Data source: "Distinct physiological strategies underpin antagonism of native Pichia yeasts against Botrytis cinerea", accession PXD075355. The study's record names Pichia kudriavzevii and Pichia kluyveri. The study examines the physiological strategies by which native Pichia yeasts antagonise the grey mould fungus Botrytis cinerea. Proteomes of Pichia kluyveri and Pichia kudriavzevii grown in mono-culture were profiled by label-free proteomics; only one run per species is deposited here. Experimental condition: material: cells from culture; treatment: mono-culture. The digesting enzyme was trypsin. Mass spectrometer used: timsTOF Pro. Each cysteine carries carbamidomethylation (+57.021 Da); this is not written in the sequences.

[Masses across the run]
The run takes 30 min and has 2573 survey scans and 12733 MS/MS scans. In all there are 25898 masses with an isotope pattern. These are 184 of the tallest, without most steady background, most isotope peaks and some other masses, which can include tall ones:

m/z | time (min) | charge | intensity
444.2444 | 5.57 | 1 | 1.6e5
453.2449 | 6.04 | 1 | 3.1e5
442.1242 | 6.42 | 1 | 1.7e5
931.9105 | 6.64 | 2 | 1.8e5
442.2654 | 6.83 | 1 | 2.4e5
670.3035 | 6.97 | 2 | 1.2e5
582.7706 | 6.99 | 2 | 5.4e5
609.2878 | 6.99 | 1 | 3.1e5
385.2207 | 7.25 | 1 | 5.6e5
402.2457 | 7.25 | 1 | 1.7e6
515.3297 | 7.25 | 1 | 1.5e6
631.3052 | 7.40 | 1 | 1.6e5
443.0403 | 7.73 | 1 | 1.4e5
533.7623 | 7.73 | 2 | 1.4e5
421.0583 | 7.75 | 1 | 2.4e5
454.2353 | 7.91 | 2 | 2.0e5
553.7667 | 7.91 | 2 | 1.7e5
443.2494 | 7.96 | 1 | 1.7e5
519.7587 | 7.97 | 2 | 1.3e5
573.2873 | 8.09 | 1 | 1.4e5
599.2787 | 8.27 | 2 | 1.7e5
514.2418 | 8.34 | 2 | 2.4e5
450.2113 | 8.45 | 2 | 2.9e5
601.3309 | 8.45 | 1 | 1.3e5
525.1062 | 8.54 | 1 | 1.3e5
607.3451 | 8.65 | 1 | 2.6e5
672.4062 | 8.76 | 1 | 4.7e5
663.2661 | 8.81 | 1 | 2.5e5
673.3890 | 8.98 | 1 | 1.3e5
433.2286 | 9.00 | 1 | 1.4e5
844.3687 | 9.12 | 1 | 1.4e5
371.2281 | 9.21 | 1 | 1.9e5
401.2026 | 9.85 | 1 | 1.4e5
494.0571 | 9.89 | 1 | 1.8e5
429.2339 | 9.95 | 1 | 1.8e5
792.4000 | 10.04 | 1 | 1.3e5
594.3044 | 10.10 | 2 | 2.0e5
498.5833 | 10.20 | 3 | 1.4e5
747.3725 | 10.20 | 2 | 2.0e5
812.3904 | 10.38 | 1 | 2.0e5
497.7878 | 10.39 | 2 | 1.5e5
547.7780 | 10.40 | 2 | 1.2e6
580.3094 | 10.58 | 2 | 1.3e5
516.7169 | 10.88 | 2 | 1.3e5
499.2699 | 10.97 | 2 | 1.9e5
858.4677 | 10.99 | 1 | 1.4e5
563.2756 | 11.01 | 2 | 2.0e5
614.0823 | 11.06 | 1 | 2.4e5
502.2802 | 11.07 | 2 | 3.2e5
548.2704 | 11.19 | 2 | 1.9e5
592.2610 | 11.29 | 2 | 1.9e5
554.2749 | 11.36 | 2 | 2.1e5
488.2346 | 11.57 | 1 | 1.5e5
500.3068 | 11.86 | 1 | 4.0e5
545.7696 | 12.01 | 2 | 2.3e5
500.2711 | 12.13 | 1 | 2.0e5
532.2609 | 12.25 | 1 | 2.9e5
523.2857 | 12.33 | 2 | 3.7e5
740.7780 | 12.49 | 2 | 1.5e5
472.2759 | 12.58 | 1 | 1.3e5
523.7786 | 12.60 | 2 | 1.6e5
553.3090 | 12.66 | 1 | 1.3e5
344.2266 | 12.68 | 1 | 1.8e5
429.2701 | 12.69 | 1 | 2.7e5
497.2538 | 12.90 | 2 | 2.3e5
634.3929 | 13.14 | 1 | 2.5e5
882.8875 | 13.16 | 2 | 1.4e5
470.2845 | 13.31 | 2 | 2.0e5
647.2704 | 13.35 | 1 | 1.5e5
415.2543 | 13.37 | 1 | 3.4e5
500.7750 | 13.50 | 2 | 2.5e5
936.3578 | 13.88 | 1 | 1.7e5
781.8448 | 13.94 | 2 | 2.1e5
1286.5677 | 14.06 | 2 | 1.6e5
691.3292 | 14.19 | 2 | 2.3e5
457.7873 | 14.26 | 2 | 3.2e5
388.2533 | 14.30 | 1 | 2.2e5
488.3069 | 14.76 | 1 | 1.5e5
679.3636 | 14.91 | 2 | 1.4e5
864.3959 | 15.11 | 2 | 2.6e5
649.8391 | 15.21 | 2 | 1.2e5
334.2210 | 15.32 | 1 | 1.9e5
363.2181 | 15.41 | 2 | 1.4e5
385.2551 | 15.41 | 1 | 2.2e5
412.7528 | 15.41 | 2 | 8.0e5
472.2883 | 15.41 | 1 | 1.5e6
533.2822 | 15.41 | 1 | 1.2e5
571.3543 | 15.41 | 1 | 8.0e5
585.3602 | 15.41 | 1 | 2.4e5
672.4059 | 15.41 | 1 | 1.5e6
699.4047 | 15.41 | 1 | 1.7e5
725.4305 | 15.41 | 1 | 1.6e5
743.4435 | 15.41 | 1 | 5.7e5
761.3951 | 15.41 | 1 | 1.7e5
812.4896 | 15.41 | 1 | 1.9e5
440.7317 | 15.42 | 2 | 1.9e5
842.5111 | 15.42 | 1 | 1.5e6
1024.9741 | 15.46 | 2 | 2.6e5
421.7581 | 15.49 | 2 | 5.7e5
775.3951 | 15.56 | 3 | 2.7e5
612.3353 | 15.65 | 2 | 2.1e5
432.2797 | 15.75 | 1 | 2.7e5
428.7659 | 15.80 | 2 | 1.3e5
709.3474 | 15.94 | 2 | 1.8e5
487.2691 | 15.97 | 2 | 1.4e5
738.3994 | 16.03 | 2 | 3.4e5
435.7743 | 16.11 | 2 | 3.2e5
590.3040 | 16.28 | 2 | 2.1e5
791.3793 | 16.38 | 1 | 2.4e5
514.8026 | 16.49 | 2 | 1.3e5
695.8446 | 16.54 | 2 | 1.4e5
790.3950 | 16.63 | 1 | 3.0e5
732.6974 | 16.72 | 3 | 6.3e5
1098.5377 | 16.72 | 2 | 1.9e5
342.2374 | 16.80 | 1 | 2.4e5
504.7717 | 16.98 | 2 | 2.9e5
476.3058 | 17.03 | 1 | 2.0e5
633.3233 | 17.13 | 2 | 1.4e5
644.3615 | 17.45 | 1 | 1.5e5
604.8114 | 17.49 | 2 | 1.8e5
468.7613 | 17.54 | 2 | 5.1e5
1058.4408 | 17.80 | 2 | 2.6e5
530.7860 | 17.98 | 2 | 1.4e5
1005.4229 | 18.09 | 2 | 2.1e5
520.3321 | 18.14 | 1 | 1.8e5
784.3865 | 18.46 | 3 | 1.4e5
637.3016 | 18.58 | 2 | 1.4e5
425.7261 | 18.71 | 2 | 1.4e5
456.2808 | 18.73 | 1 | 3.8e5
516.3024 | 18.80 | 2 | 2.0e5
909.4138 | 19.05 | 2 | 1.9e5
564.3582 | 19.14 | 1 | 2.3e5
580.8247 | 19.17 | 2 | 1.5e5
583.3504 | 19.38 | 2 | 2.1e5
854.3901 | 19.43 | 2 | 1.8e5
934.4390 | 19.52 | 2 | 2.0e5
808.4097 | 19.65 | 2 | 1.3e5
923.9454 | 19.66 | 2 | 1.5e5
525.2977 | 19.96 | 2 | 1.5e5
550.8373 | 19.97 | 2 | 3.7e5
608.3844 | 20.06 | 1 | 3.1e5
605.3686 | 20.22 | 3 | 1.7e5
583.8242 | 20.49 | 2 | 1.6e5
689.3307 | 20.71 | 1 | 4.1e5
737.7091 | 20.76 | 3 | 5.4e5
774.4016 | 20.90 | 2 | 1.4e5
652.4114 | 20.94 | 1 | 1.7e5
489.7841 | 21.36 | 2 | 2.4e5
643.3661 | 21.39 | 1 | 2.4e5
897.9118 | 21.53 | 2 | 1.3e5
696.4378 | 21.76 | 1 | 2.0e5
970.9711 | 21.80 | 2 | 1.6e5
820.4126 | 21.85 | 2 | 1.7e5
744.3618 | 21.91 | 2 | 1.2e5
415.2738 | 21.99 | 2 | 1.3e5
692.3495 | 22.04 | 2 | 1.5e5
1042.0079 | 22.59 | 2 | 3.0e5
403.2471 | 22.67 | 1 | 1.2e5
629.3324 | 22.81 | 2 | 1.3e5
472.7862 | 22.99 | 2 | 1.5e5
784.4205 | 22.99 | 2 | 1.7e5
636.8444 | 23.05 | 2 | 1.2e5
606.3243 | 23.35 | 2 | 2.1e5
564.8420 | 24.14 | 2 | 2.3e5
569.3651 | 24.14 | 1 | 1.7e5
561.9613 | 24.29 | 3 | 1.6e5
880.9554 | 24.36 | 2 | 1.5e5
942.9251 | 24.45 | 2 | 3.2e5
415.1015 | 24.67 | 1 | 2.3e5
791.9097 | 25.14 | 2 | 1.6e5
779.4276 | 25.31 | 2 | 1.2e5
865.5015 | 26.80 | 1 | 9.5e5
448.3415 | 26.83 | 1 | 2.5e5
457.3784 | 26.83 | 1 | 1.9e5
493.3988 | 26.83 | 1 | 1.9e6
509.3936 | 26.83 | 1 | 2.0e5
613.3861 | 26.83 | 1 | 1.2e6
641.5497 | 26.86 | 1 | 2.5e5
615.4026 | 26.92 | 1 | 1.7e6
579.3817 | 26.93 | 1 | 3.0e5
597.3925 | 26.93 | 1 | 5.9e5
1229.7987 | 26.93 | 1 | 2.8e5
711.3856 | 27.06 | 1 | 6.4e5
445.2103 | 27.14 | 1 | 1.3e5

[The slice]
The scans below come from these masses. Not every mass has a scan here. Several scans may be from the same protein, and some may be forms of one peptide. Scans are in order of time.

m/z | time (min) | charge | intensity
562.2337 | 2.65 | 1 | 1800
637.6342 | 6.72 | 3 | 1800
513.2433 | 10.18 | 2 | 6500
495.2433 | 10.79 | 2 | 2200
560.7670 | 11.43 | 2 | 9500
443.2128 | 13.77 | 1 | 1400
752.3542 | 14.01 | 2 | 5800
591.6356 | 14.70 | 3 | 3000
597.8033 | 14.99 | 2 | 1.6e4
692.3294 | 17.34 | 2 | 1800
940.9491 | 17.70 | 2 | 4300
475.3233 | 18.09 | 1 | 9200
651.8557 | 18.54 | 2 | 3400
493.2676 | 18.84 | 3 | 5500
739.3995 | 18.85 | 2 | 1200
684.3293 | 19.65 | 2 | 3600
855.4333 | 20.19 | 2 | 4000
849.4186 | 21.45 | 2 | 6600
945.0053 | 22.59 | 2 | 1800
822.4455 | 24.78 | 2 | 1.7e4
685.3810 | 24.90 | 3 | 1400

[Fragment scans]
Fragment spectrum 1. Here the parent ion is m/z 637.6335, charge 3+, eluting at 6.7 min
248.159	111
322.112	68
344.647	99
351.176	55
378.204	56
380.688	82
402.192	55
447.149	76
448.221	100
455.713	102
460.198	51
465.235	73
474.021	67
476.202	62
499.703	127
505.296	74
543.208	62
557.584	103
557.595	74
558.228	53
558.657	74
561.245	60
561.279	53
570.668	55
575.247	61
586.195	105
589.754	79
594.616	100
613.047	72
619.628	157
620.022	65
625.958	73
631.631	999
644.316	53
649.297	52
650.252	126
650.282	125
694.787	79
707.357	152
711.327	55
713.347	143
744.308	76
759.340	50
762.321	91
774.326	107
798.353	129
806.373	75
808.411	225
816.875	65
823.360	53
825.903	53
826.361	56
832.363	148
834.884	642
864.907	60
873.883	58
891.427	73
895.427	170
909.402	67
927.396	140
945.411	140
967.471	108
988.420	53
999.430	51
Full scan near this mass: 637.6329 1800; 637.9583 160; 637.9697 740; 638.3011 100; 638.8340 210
Fragment annotation: 248.159 y2, 505.296 y4, 707.357 y6, 808.411 y7, 895.427 y8, 448.221 y8^2, 649.297 y12^2, 713.347 y13^2, 806.373 y15^2, 834.884 y16^2, 891.427 y17^2, 594.616 y17^3, 945.411 b9, 832.363 b16^2, 826.361 y16-NH3^2, 711.327 b7-H2O, 798.353 b8-H2O, 927.396 b9-H2O, 999.430 b10-NH3, 694.787 b14-H2O^2, 759.340 b15-NH3^2, 823.360 b16-H2O^2, 873.883 b17-H2O^2, 631.631 precursor-H2O^3
First choice: ELGGEKDSEASTSDKETK [99%]
Protein: RRM domain-containing protein (DAPK24_009520, A0AAV5R013)

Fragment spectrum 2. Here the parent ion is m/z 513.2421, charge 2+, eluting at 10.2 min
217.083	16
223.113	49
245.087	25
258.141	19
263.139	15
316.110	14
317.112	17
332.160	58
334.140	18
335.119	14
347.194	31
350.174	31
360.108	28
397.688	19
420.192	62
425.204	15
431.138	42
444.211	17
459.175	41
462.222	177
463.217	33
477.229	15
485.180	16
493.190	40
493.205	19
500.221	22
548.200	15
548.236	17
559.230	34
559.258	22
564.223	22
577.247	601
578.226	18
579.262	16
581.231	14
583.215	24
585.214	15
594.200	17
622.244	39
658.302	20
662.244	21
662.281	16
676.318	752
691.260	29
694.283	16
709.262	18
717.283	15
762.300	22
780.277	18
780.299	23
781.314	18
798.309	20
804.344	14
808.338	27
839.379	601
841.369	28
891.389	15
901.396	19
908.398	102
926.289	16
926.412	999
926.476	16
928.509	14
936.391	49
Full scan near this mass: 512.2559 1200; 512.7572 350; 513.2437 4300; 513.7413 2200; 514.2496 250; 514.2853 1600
Fragment annotation: 347.194 y3, 462.222 y4, 577.247 y5, 676.318 y6, 839.379 y7, 420.192 y7^2, 926.412 y8, 350.174 b3, 808.338 b7, 444.211 y4-H2O, 658.302 y6-H2O, 908.398 y8-H2O, 332.160 b3-H2O, 263.139 internal-YV, 431.138 internal-DDEA, 459.175 internal-VDDE
First choice: VSYVDDEAK [99%]
Protein: Transaldolase (DAPK24_023870, A0AAV5R3E3)

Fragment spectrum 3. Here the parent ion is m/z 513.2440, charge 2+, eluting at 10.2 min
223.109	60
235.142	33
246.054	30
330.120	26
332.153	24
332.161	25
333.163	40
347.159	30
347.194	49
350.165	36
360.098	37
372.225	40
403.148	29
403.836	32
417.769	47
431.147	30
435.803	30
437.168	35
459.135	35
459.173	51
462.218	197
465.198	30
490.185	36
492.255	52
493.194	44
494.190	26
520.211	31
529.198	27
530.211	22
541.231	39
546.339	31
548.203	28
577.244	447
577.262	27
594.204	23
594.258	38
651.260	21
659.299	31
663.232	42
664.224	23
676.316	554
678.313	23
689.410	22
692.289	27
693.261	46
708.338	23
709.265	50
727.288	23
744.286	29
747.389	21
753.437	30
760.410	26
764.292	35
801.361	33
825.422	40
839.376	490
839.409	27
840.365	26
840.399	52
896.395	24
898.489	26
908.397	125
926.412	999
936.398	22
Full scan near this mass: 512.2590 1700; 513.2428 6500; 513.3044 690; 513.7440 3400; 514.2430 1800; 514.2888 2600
Same precursor as scan 2 and at about the same time. The peaks in common include that scan's b3, y3, y4, y5, y6, y7 and y8.
Fragment annotation: 347.194 y3, 462.218 y4, 577.244 y5, 676.316 y6, 839.376 y7, 926.412 y8, 350.165 b3, 659.299 y6-NH3, 908.397 y8-H2O, 332.161 b3-H2O, 459.173 internal-VDDE, 465.198 internal-SYVD, 493.194 internal-YVDD
First choice: VSYVDDEAK [99%]
Protein: Transaldolase (DAPK24_023870, A0AAV5R3E3)

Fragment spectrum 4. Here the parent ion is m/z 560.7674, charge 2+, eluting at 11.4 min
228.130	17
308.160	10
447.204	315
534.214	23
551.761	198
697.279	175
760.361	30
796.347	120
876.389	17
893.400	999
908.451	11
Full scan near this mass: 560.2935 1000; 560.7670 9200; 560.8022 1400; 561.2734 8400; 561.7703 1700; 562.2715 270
Fragment annotation: 534.214 y4, 697.279 y5, 796.347 y6, 893.400 y7, 447.204 y7^2, 308.160 b3-NH3, 551.761 precursor-H2O^2, 760.361 internal-PVYRDE
First choice: QVPVYRDED [99%]
Protein: Uncharacterized protein (DAPK24_039790, A0AAV5R9V5)

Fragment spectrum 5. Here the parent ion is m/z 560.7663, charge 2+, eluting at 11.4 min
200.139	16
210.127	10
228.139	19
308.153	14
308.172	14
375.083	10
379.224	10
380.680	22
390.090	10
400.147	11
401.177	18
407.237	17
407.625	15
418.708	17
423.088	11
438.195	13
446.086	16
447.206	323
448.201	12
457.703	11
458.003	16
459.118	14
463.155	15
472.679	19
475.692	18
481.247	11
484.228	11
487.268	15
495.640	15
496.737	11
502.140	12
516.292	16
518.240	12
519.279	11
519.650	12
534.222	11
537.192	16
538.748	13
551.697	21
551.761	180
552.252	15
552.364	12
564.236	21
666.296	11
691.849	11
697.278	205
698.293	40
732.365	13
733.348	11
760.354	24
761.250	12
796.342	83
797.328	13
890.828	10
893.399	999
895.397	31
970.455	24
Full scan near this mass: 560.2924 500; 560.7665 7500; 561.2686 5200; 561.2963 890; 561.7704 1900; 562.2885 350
Same precursor as scan 4 and at about the same time. Recurring here: scan 4's y4, y5, y6, y7 and y7^2.
Fragment annotation: 534.222 y4, 697.278 y5, 796.342 y6, 893.399 y7, 447.206 y7^2, 496.737 y8^2, 438.195 y7-H2O^2, 210.127 b2-H2O, 407.237 b4-NH3, 970.455 b8-NH3, 200.139 a2, 551.761 precursor-H2O^2, 552.252 precursor-NH3^2, 401.177 internal-RDE, 516.292 internal-PVYR, 564.236 internal-YRDE
First choice: QVPVYRDED [98%]
Protein: Uncharacterized protein (DAPK24_039790, A0AAV5R9V5)

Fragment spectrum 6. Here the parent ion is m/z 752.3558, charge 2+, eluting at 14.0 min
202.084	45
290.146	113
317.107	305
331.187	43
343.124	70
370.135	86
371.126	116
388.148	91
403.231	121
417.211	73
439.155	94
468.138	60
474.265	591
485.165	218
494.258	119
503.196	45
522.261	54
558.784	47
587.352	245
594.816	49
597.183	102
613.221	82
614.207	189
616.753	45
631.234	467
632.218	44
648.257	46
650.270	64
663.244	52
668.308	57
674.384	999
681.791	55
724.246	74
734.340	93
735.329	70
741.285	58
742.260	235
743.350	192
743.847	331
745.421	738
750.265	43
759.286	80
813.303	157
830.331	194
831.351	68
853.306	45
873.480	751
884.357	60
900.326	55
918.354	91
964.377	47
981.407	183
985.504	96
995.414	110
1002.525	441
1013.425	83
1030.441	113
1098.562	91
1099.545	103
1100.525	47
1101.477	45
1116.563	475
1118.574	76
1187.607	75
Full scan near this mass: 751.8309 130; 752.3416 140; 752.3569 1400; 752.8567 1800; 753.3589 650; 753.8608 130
Fragment annotation: 290.146 y2, 403.231 y3, 474.265 y4, 587.352 y5, 674.384 y6, 745.421 y7, 873.480 y8, 1002.525 y9, 1116.563 y10, 558.784 y10^2, 1187.607 y11, 202.084 b2, 317.107 b3, 388.148 b4, 631.234 b6, 759.286 b7, 830.331 b8, 1030.441 b10, 1101.477 b11, 985.504 y9-NH3, 1098.562 y10-H2O, 1099.545 y10-NH3, 370.135 b4-H2O, 371.126 b4-NH3, 485.165 b5-NH3, 613.221 b6-H2O, 614.207 b6-NH3, 741.285 b7-H2O, 742.260 b7-NH3, 813.303 b8-NH3, 900.326 b9-NH3, 1013.425 b10-NH3, 743.350 precursor-H2O^2, 743.847 precursor-NH3^2
First choice: SNDANEQASIALDR [99%]
Protein: Transaldolase (DAPK24_023870, A0AAV5R3E3)

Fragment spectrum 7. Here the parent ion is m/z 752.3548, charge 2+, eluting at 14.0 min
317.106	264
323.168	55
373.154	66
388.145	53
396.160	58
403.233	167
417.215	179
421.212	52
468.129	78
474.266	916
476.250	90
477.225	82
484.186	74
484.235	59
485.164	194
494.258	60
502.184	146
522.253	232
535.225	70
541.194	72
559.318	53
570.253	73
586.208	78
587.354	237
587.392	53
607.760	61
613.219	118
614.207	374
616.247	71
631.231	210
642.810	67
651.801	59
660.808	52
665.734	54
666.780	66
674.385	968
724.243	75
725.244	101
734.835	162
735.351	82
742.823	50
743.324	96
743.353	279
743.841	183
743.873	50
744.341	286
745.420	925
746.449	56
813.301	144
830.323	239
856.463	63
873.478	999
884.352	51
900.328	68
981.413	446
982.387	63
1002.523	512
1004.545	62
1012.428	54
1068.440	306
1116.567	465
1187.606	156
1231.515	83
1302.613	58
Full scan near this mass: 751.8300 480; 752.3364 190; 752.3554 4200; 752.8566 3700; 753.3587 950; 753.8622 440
The same precursor as scan 6 and at about the same time. Shared peaks include that scan's y4, y5, y6, y7, y8, y9, y10 and y11.
Fragment annotation: 403.233 y3, 474.266 y4, 587.354 y5, 674.385 y6, 745.420 y7, 873.478 y8, 1002.523 y9, 1116.567 y10, 1187.606 y11, 1302.613 y12, 317.106 b3, 388.145 b4, 502.184 b5, 631.231 b6, 830.323 b8, 856.463 y8-NH3, 642.810 y12-H2O^2, 484.186 b5-H2O, 485.164 b5-NH3, 613.219 b6-H2O, 614.207 b6-NH3, 813.301 b8-NH3, 900.328 b9-NH3, 1012.428 b10-H2O, 743.353 precursor-H2O^2, 743.841 precursor-NH3^2, 744.341 precursor-NH3^2 iso1
First choice: SNDANEQASIALDR [99%]
Protein: Transaldolase (DAPK24_023870, A0AAV5R3E3)

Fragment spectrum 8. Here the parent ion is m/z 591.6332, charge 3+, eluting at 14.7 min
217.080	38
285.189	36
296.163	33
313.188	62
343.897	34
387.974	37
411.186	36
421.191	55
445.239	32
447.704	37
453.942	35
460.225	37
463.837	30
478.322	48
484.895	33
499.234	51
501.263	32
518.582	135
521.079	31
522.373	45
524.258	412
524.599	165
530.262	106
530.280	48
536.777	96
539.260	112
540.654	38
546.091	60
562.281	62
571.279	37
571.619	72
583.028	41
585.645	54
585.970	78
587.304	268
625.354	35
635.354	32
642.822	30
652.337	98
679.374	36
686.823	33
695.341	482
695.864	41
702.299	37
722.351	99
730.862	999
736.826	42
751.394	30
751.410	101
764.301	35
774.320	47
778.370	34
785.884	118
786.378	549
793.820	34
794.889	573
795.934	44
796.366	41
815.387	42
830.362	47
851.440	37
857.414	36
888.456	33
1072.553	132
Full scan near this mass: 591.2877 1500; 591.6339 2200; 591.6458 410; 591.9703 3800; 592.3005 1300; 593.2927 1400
Fragment annotation: 539.260 y4, 652.337 y5, 751.410 y6, 888.456 y7, 1072.553 y9, 536.777 y9^2, 587.304 y10^2, 695.341 y12^2, 730.862 y13^2, 794.889 y14^2, 530.262 y14^3, 851.440 y15^2, 313.188 b3, 642.822 y11-H2O^2, 686.823 y12-NH3^2, 722.351 y13-NH3^2, 785.884 y14-H2O^2, 786.378 y14-NH3^2, 296.163 b3-NH3, 285.189 a3, 585.970 precursor-NH3^3, 217.080 internal-SE
First choice: AIQASETPSHVLYSNR [99%]
Protein: Hsp90 cochaperone (DAPK24_042190, A0AAV5RAH5)

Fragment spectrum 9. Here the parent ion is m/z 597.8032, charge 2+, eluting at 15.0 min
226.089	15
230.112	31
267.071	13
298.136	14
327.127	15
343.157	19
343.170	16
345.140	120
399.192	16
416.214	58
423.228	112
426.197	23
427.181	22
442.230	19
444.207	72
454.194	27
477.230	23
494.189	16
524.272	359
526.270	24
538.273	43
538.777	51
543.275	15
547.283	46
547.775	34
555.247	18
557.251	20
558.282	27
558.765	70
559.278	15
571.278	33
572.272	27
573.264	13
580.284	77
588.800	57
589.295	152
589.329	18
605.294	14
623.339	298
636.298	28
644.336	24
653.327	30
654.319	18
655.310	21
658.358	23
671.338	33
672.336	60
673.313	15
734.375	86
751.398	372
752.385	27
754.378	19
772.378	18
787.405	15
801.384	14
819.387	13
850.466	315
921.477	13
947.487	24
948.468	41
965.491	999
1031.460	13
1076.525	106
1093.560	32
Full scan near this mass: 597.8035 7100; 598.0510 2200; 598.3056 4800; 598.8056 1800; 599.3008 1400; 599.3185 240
Fragment annotation: 423.228 y3, 524.272 y4, 623.339 y5, 751.398 y6, 850.466 y7, 965.491 y8, 1093.560 y9, 547.283 y9^2, 230.112 b2, 345.140 b3, 444.207 b4, 572.272 b5, 671.338 b6, 772.378 b7, 734.375 y6-NH3, 947.487 y8-H2O, 948.468 y8-NH3, 1076.525 y9-NH3, 538.273 y9-H2O^2, 538.777 y9-NH3^2, 327.127 b3-H2O, 426.197 b4-H2O, 427.181 b4-NH3, 555.247 b5-NH3, 653.327 b6-H2O, 654.319 b6-NH3, 754.378 b7-H2O, 1031.460 b9-NH3, 416.214 a4, 588.800 precursor-H2O^2, 589.295 precursor-NH3^2, 442.230 internal-DVQV
First choice: TQDVQVTFEK [99%]
Protein: RRM domain-containing protein (DAPK24_009520, A0AAV5R013)

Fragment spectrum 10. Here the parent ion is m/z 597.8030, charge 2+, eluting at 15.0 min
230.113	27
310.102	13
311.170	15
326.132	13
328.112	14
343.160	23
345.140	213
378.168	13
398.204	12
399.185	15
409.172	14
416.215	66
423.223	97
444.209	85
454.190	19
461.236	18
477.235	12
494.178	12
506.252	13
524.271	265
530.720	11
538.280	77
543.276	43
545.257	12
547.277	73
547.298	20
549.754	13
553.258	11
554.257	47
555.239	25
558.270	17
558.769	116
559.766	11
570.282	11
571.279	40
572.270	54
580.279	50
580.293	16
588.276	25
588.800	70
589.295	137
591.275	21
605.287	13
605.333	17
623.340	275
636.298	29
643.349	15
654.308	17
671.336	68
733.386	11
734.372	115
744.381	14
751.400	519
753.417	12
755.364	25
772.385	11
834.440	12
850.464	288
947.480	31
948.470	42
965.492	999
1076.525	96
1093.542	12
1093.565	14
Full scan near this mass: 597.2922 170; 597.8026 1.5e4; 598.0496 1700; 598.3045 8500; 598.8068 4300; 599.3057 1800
The same precursor as scan 9 and at about the same time. Recurring here: that scan's y3, y4, y5, y6, y7, y8, y9 and y9^2.
Fragment annotation: 423.223 y3, 524.271 y4, 623.340 y5, 751.400 y6, 850.464 y7, 965.492 y8, 1093.542 y9, 547.277 y9^2, 230.113 b2, 345.140 b3, 444.209 b4, 572.270 b5, 671.336 b6, 772.385 b7, 605.333 y5-H2O, 733.386 y6-H2O, 734.372 y6-NH3, 947.480 y8-H2O, 948.470 y8-NH3, 1076.525 y9-NH3, 538.280 y9-H2O^2, 328.112 b3-NH3, 554.257 b5-H2O, 555.239 b5-NH3, 654.308 b6-NH3, 755.364 b7-NH3, 416.215 a4, 588.800 precursor-H2O^2, 589.295 precursor-NH3^2, 343.160 internal-QDV, 378.168 internal-TFE, 477.235 internal-VTFE
First choice: TQDVQVTFEK [99%]
Protein: RRM domain-containing protein (DAPK24_009520, A0AAV5R013)

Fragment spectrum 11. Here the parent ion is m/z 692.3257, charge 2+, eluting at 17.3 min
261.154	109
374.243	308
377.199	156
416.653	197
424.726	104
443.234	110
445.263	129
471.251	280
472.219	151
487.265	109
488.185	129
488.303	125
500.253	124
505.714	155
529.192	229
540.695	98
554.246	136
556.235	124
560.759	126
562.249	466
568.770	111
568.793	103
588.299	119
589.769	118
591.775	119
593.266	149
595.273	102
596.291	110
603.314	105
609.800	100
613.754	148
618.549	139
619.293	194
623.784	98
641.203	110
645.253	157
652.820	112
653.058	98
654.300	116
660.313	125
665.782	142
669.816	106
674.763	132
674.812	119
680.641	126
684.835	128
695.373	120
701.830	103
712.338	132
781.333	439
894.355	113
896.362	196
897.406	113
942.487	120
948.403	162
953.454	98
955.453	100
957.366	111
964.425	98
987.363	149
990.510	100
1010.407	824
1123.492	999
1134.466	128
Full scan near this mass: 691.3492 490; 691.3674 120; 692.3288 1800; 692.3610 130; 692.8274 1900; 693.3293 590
Fragment annotation: 377.199 y3, 595.273 y5, 781.333 y7, 896.362 y8, 1010.407 y9, 1123.492 y10, 562.249 y10^2, 374.243 b3, 603.314 b5
First choice: FLLNDDAM[Oxidation]ATEK [99%]
Protein: Transaldolase (DAPK24_023870, A0AAV5R3E3)

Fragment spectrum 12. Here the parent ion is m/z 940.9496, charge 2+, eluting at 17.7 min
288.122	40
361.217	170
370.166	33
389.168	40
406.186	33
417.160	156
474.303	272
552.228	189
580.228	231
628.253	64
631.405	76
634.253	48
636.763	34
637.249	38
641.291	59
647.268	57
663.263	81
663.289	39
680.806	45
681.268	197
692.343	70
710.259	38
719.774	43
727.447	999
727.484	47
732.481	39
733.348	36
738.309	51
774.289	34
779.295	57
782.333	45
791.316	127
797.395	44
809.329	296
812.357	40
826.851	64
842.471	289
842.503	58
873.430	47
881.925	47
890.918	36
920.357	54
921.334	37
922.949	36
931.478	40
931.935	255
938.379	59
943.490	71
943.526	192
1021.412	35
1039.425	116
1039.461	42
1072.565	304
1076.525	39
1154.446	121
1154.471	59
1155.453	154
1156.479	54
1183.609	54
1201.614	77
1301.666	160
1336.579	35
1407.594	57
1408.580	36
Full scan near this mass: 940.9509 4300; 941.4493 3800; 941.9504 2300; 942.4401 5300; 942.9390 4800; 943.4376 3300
Fragment annotation: 361.217 y3, 474.303 y4, 727.447 y7, 842.471 y8, 943.526 y9, 1072.565 y10, 1301.666 y12, 797.395 y14^2, 288.122 b3, 417.160 b4, 580.228 b5, 681.268 b6, 809.329 b7, 938.379 b8, 1039.425 b9, 1154.446 b10, 1407.594 b13, 1183.609 y11-NH3, 881.925 y16-NH3^2, 663.263 b6-H2O, 791.316 b7-H2O, 920.357 b8-H2O, 921.334 b8-NH3, 1021.412 b9-H2O, 389.168 a4, 552.228 a5, 931.935 precursor-H2O^2, 1155.453 b10 iso1
First choice: TGEEYTQETDPGVLSVR [99%]
Protein: Transaldolase (DAPK24_023870, A0AAV5R3E3)

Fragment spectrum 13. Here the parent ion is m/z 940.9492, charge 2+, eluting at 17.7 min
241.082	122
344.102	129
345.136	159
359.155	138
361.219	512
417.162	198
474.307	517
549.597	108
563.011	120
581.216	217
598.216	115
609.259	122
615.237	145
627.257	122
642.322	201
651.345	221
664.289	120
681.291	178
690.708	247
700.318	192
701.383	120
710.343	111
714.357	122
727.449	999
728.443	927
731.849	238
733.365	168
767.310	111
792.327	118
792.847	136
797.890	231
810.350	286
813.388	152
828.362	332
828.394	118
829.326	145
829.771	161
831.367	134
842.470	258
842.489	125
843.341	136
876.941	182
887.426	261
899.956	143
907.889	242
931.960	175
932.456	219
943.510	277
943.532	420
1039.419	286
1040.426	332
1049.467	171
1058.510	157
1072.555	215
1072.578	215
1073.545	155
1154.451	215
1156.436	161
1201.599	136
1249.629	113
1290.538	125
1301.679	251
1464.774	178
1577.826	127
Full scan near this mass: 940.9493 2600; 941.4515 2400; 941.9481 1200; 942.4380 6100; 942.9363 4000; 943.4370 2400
Same precursor as scan 12 and at about the same time. Shared peaks include scan 12's b10, y3, y4, y7, y8, y9, y10 and y12.
Fragment annotation: 361.219 y3, 474.307 y4, 727.449 y7, 842.470 y8, 943.510 y9, 1072.555 y10, 1301.679 y12, 651.345 y12^2, 417.162 b4, 1039.419 b9, 1154.451 b10, 642.322 y12-H2O^2, 931.960 precursor-H2O^2, 359.155 internal-TQE, 932.456 precursor-H2O^2 iso1, 1040.426 b9 iso1
First choice: TGEEYTQETDPGVLSVR [99%]
Protein: Transaldolase (DAPK24_023870, A0AAV5R3E3)

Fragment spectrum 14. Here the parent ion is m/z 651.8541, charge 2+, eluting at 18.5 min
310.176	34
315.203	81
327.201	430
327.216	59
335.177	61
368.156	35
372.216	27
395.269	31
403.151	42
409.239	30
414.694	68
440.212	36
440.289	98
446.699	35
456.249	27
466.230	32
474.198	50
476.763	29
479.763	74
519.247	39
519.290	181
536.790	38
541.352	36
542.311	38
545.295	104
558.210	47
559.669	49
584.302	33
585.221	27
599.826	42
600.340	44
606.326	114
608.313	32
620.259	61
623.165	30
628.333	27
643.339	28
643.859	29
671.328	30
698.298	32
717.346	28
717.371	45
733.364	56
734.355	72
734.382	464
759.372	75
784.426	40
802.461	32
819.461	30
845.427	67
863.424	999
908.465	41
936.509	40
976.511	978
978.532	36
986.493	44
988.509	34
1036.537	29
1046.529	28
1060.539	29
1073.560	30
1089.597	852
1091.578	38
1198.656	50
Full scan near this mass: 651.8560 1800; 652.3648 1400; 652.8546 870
Fragment annotation: 315.203 y3, 519.290 y5, 606.326 y6, 734.382 y7, 863.424 y8, 976.511 y9, 1089.597 y10, 545.295 y10^2, 327.201 b3, 440.289 b4, 784.426 b7, 988.509 b9, 717.346 y7-NH3, 845.427 y8-H2O, 536.790 y10-NH3^2, 310.176 b3-NH3, 643.339 precursor-NH3^2
First choice: NVIIEQSFGAPK [99%]
Protein: Chaperone ATPase (DAPK24_022280, A0AAV5R389)

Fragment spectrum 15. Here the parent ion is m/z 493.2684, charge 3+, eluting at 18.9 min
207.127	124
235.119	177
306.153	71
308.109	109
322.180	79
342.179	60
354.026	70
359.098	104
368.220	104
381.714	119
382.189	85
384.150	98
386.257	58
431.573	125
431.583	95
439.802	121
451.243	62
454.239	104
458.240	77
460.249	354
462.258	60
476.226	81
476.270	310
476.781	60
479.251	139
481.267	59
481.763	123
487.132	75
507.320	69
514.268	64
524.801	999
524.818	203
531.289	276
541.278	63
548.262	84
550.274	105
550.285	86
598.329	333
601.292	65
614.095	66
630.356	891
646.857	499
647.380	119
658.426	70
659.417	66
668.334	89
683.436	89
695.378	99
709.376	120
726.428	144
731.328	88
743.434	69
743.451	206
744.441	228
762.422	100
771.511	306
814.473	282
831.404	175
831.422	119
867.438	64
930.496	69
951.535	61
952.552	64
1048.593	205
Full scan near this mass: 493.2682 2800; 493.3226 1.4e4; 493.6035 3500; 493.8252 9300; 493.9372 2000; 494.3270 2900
Fragment annotation: 460.249 y4, 531.289 y5, 630.356 y6, 743.434 y7, 814.473 y8, 951.535 y9, 476.270 y9^2, 1048.593 y10, 524.801 y10^2, 598.329 y11^2, 646.857 y12^2, 431.573 y12^3, 514.268 y5-NH3, 726.428 y7-NH3, 695.378 y13-NH3^2, 831.422 b8-NH3, 930.496 b9-NH3, 235.119 internal-PH, 306.153 internal-PHA, 342.179 internal-PFP, 382.189 internal-FPH, 550.274 internal-PFPHA
First choice: ANPFPHAIVAGVER [99%]
Protein: non-specific serine/threonine protein kinase (CAS74_000757, A0A1Z8JUZ6)

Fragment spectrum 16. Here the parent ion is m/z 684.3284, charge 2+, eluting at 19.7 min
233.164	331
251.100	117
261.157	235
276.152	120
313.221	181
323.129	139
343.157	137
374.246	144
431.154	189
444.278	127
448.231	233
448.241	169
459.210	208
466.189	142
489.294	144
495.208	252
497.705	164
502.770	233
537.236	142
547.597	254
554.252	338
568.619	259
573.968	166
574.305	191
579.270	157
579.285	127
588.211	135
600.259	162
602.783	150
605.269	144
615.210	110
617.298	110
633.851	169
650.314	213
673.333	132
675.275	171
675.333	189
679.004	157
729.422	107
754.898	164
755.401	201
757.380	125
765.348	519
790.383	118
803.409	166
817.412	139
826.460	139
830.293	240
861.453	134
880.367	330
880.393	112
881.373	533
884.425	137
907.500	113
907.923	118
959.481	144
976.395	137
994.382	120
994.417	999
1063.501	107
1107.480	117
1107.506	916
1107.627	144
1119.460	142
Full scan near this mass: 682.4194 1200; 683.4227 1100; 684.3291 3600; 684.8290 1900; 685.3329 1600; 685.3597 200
Relative to scan 11, the neutral mass is about 15.99 Da lighter. The peaks in common include that scan's b3. Shifted by that mass: scan 11's y5 to 579.285, y7 to 765.348, y8 to 880.367, y9 to 994.417, y10 to 1107.506.
Fragment annotation: 276.152 y2, 448.241 y4, 579.285 y5, 650.314 y6, 765.348 y7, 880.367 y8, 994.417 y9, 497.705 y9^2, 1107.506 y10, 554.252 y10^2, 261.157 b2, 374.246 b3, 976.395 y9-H2O, 233.164 a2, 675.333 precursor-H2O^2
First choice: FLLNDDAMATEK [99%]
Protein: Transaldolase (DAPK24_023870, A0AAV5R3E3)

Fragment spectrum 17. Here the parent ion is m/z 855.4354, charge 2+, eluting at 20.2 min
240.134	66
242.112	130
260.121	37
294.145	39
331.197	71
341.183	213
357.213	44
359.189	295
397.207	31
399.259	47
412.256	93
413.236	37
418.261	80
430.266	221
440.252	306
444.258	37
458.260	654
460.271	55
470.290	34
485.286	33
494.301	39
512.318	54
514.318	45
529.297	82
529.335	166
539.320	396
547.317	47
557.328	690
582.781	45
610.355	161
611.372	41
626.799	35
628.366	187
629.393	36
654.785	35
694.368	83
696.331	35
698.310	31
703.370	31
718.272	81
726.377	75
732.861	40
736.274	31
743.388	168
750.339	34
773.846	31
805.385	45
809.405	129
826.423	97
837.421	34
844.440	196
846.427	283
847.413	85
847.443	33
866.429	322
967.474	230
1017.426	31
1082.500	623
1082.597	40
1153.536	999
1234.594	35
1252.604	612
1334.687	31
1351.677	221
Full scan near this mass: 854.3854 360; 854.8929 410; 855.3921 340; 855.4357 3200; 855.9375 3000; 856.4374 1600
Fragment annotation: 418.261 y4, 547.317 y5, 694.368 y6, 809.405 y7, 866.429 y8, 967.474 y9, 1082.500 y10, 1153.536 y11, 1252.604 y12, 626.799 y12^2, 1351.677 y13, 260.121 b3, 359.189 b4, 458.260 b5, 557.328 b6, 628.366 b7, 743.388 b8, 844.440 b9, 529.297 y5-H2O, 1234.594 y12-H2O, 242.112 b3-H2O, 341.183 b4-H2O, 440.252 b5-H2O, 539.320 b6-H2O, 610.355 b7-H2O, 826.423 b9-H2O, 331.197 a4, 430.266 a5, 529.335 a6, 846.427 precursor-H2O^2, 357.213 internal-GTVV, 399.259 internal-TVVV
First choice: TGTVVVADTGDFESIAK [99%]
Protein: Transaldolase (DAPK24_023870, A0AAV5R3E3)

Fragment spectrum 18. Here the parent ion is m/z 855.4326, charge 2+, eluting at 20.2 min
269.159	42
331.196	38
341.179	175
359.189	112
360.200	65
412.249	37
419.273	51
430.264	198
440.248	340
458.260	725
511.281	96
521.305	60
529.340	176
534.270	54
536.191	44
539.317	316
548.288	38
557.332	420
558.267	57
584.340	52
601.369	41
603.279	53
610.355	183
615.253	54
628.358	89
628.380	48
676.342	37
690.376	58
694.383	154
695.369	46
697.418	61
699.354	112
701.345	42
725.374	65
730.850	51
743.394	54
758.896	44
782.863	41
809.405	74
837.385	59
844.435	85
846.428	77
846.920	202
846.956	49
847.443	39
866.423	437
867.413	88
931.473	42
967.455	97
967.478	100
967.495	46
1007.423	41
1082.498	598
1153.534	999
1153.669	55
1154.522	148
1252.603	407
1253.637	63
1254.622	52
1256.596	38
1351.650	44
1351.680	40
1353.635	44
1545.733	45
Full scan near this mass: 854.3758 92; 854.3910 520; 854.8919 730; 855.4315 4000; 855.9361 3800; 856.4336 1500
Same precursor as scan 17 and at about the same time. Shared peaks include scan 17's y6, y7, y8, y9, y10, y11, y12 and y13.
Fragment annotation: 694.383 y6, 809.405 y7, 866.423 y8, 967.478 y9, 1082.498 y10, 1153.534 y11, 1252.603 y12, 1351.680 y13, 676.342 y13^2, 359.189 b4, 458.260 b5, 557.332 b6, 628.358 b7, 743.394 b8, 844.435 b9, 341.179 b4-H2O, 440.248 b5-H2O, 539.317 b6-H2O, 610.355 b7-H2O, 725.374 b8-H2O, 1545.733 b16-H2O, 331.196 a4, 430.264 a5, 846.428 precursor-H2O^2, 846.920 precursor-NH3^2
First choice: TGTVVVADTGDFESIAK [99%]
Protein: Transaldolase (DAPK24_023870, A0AAV5R3E3)

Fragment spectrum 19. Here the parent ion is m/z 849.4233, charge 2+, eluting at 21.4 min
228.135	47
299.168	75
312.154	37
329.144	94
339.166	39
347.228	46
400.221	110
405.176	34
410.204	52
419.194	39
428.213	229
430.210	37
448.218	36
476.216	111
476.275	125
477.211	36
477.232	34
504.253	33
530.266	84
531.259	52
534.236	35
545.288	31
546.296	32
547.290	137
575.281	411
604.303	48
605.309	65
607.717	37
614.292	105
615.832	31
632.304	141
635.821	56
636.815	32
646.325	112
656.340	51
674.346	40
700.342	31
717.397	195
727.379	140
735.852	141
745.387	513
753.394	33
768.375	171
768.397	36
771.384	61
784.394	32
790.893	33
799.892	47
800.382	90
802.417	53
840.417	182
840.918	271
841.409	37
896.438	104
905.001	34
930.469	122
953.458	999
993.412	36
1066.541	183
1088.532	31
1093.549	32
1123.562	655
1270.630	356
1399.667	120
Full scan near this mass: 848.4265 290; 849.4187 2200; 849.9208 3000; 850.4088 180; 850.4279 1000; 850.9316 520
Fragment annotation: 347.228 y3, 476.275 y4, 605.309 y5, 768.375 y6, 896.438 y7, 953.458 y8, 477.232 y8^2, 1066.541 y9, 1123.562 y10, 1270.630 y11, 635.821 y11^2, 1399.667 y12, 700.342 y12^2, 735.852 y13^2, 771.384 y14^2, 799.892 y15^2, 228.135 b3, 299.168 b4, 428.213 b5, 575.281 b6, 632.304 b7, 745.387 b8, 802.417 b9, 930.469 b10, 1093.549 b11, 790.893 y15-H2O^2, 410.204 b5-H2O, 614.292 b7-H2O, 727.379 b8-H2O, 784.394 b9-H2O, 400.221 a5, 547.290 a6, 717.397 a8, 840.417 precursor-H2O^2, 840.918 precursor-NH3^2, 329.144 internal-GAAE, 405.176 internal-AEFG, 419.194 internal-AAEF
First choice: VGAAEFGLGQYEESIK [99%]
Protein: Hsp90 cochaperone (DAPK24_042190, A0AAV5RAH5)

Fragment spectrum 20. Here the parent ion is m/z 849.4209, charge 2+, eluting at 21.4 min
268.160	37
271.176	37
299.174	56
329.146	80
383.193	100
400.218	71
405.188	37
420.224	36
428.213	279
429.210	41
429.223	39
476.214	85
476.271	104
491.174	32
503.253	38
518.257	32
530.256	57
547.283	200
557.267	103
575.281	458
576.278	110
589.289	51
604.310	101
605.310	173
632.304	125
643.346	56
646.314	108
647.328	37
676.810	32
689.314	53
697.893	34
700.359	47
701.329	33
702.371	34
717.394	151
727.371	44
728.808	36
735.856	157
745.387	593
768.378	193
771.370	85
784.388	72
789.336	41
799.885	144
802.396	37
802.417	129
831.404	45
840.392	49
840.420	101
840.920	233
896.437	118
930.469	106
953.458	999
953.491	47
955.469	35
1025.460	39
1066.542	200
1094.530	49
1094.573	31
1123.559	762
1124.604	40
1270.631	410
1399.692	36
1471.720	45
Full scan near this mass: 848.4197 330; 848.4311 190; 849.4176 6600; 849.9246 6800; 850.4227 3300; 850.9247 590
Same precursor as scan 19 and at about the same time. Recurring here: scan 19's y7, y8, y9, y10, y11, y13^2, y14^2 and y15^2.
Fragment annotation: 476.271 y4, 605.310 y5, 768.378 y6, 896.437 y7, 953.458 y8, 1066.542 y9, 1123.559 y10, 1270.631 y11, 735.856 y13^2, 771.370 y14^2, 799.885 y15^2, 299.174 b4, 428.213 b5, 575.281 b6, 632.304 b7, 745.387 b8, 802.417 b9, 930.469 b10, 557.267 b6-H2O, 727.371 b8-H2O, 271.176 a4, 400.218 a5, 547.283 a6, 604.310 a7, 717.394 a8, 840.420 precursor-H2O^2, 329.146 internal-GAAE
First choice: VGAAEFGLGQYEESIK [99%]
Protein: Hsp90 cochaperone (DAPK24_042190, A0AAV5RAH5)

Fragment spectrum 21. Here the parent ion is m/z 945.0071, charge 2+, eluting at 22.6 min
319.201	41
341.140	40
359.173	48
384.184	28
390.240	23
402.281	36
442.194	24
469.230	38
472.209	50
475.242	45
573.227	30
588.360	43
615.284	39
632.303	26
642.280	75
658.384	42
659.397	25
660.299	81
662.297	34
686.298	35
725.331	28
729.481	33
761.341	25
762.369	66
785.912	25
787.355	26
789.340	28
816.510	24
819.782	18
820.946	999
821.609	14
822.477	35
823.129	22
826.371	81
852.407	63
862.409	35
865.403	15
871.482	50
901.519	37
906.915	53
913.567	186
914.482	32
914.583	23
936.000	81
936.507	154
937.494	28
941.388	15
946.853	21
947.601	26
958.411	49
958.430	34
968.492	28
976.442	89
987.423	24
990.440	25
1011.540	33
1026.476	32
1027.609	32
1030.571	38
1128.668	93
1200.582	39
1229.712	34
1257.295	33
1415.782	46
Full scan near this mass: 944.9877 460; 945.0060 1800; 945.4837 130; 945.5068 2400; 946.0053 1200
Fragment annotation: 319.201 y3, 390.240 y4, 729.481 y7, 816.510 y8, 913.567 y9, 1027.609 y10, 1128.668 y11, 1229.712 y12, 1415.782 y14, 820.946 y16^2, 871.482 y17^2, 660.299 b6, 761.341 b7, 862.409 b8, 976.442 b9, 642.280 b6-H2O, 958.430 b9-H2O, 632.303 a6, 936.000 precursor-H2O^2, 936.507 precursor-NH3^2, 442.194 internal-TPQD
First choice: FTPQDATTNPSLILAATK [99%]
Protein: Transaldolase (DAPK24_023870, A0AAV5R3E3)

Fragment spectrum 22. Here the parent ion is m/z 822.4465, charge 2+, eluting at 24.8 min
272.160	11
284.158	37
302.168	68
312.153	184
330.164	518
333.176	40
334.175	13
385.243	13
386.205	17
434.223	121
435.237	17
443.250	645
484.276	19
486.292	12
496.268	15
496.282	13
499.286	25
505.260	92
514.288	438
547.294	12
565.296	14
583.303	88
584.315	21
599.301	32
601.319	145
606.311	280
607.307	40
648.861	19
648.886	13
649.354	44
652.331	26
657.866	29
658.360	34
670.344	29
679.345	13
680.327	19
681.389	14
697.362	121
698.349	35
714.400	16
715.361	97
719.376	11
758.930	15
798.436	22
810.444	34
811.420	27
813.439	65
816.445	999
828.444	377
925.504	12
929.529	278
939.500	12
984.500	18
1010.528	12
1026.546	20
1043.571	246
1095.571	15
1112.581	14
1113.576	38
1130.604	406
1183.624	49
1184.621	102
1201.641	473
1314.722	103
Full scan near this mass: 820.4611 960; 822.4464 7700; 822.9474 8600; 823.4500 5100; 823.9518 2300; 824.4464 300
Fragment annotation: 333.176 y3, 434.223 y4, 505.260 y5, 606.311 y6, 816.445 y8, 929.529 y9, 1043.571 y10, 1130.604 y11, 1201.641 y12, 1314.722 y13, 657.866 y13^2, 330.164 b3, 443.250 b4, 514.288 b5, 601.319 b6, 715.361 b7, 828.444 b8, 925.504 b9, 798.436 y8-H2O, 1026.546 y10-NH3, 1113.576 y11-NH3, 1183.624 y12-H2O, 1184.621 y12-NH3, 648.861 y13-H2O^2, 649.354 y13-NH3^2, 312.153 b3-H2O, 583.303 b6-H2O, 811.420 b8-NH3, 302.168 a3, 486.292 a5, 813.439 precursor-H2O^2, 272.160 internal-IAS, 385.243 internal-SIIA, 386.205 internal-IASN, 484.276 internal-PITAT, 599.301 internal-PITATD
First choice: [Acetyl]-SSIIASNLPITATDAK [99%]
Protein: RRM domain-containing protein (DAPK24_009520, A0AAV5R013)

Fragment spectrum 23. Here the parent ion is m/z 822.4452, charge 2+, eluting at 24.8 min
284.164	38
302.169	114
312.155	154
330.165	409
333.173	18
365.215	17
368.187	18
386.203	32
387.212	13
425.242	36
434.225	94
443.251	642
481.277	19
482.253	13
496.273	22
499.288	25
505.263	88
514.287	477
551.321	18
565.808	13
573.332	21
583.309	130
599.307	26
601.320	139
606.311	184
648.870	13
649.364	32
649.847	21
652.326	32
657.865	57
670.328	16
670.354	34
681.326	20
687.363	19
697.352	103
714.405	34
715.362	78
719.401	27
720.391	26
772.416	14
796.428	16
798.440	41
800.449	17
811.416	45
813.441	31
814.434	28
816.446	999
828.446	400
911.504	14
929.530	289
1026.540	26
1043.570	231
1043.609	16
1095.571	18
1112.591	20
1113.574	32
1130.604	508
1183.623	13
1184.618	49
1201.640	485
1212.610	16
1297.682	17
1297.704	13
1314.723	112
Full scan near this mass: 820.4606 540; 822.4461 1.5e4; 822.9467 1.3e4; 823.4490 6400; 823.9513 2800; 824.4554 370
Same precursor as scan 22 and at about the same time. The peaks in common include scan 22's y6, y8, y9, y10, y11, y12, y13 and y13^2.
Fragment annotation: 333.173 y3, 434.225 y4, 505.263 y5, 606.311 y6, 719.401 y7, 816.446 y8, 929.530 y9, 1043.570 y10, 1130.604 y11, 565.808 y11^2, 1201.640 y12, 1314.723 y13, 657.865 y13^2, 714.405 y14^2, 330.165 b3, 443.251 b4, 514.287 b5, 601.320 b6, 715.362 b7, 828.446 b8, 798.440 y8-H2O, 1026.540 y10-NH3, 1112.591 y11-H2O, 1113.574 y11-NH3, 1183.623 y12-H2O, 1184.618 y12-NH3, 1297.704 y13-NH3, 648.870 y13-H2O^2, 312.155 b3-H2O, 425.242 b4-H2O, 496.273 b5-H2O, 583.309 b6-H2O, 697.352 b7-H2O, 811.416 b8-NH3, 302.169 a3, 687.363 a7, 800.449 a8, 813.441 precursor-H2O^2, 386.203 internal-IASN, 599.307 internal-PITATD
First choice: [Acetyl]-SSIIASNLPITATDAK [99%]
Protein: RRM domain-containing protein (DAPK24_009520, A0AAV5R013)

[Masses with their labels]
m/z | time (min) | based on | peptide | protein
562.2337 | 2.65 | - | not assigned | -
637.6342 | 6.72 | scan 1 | ELGGEKDSEASTSDKETK | RRM domain-containing protein (A0AAV5R013)
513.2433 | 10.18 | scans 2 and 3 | VSYVDDEAK | Transaldolase (A0AAV5R3E3)
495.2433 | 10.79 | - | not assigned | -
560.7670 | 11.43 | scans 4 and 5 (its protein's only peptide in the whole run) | QVPVYRDED | Uncharacterized protein (A0AAV5R9V5) (rests on one peptide)
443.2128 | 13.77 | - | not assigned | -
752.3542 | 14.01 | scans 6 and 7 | SNDANEQASIALDR | Transaldolase (A0AAV5R3E3)
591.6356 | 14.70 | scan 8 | AIQASETPSHVLYSNR | Hsp90 cochaperone (A0AAV5RAH5)
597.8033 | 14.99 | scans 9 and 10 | TQDVQVTFEK | RRM domain-containing protein (A0AAV5R013)
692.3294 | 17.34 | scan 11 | FLLNDDAM[Oxidation]ATEK | Transaldolase (A0AAV5R3E3)
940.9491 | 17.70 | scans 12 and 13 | TGEEYTQETDPGVLSVR | Transaldolase (A0AAV5R3E3)
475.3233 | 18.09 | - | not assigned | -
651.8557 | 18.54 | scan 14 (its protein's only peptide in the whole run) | NVIIEQSFGAPK | Chaperone ATPase (A0AAV5R389) (rests on one peptide)
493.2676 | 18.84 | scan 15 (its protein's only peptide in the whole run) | ANPFPHAIVAGVER | non-specific serine/threonine protein kinase (A0A1Z8JUZ6) (rests on one peptide)
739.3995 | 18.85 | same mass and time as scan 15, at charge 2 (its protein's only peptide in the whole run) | ANPFPHAIVAGVER | non-specific serine/threonine protein kinase (A0A1Z8JUZ6) (rests on one peptide)
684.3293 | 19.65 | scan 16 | FLLNDDAMATEK | Transaldolase (A0AAV5R3E3)
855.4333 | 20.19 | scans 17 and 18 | TGTVVVADTGDFESIAK | Transaldolase (A0AAV5R3E3)
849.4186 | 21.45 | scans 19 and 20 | VGAAEFGLGQYEESIK | Hsp90 cochaperone (A0AAV5RAH5)
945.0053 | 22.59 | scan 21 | FTPQDATTNPSLILAATK | Transaldolase (A0AAV5R3E3)
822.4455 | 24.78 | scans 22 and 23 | [Acetyl]-SSIIASNLPITATDAK | RRM domain-containing protein (A0AAV5R013)
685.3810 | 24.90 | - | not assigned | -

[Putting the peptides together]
- Scans 1, 9, 10, 22 and 23: 3 peptides of RRM domain-containing protein (DAPK24_009520, A0AAV5R013). These scans cover residues 2-17, 40-49 and 73-90 of its 265 residues.
- Scans 2, 3, 6, 7, 11, 12, 13, 16, 17, 18 and 21: 6 peptides of Transaldolase (DAPK24_023870, A0AAV5R3E3). These scans cover residues 10-44, 63-76, 191-207, 276-284 and 287-298 of its 323 residues.
- Scans 8, 19 and 20: 2 peptides of Hsp90 cochaperone (DAPK24_042190, A0AAV5RAH5). These scans cover residues 29-44 and 78-93 of its 577 residues.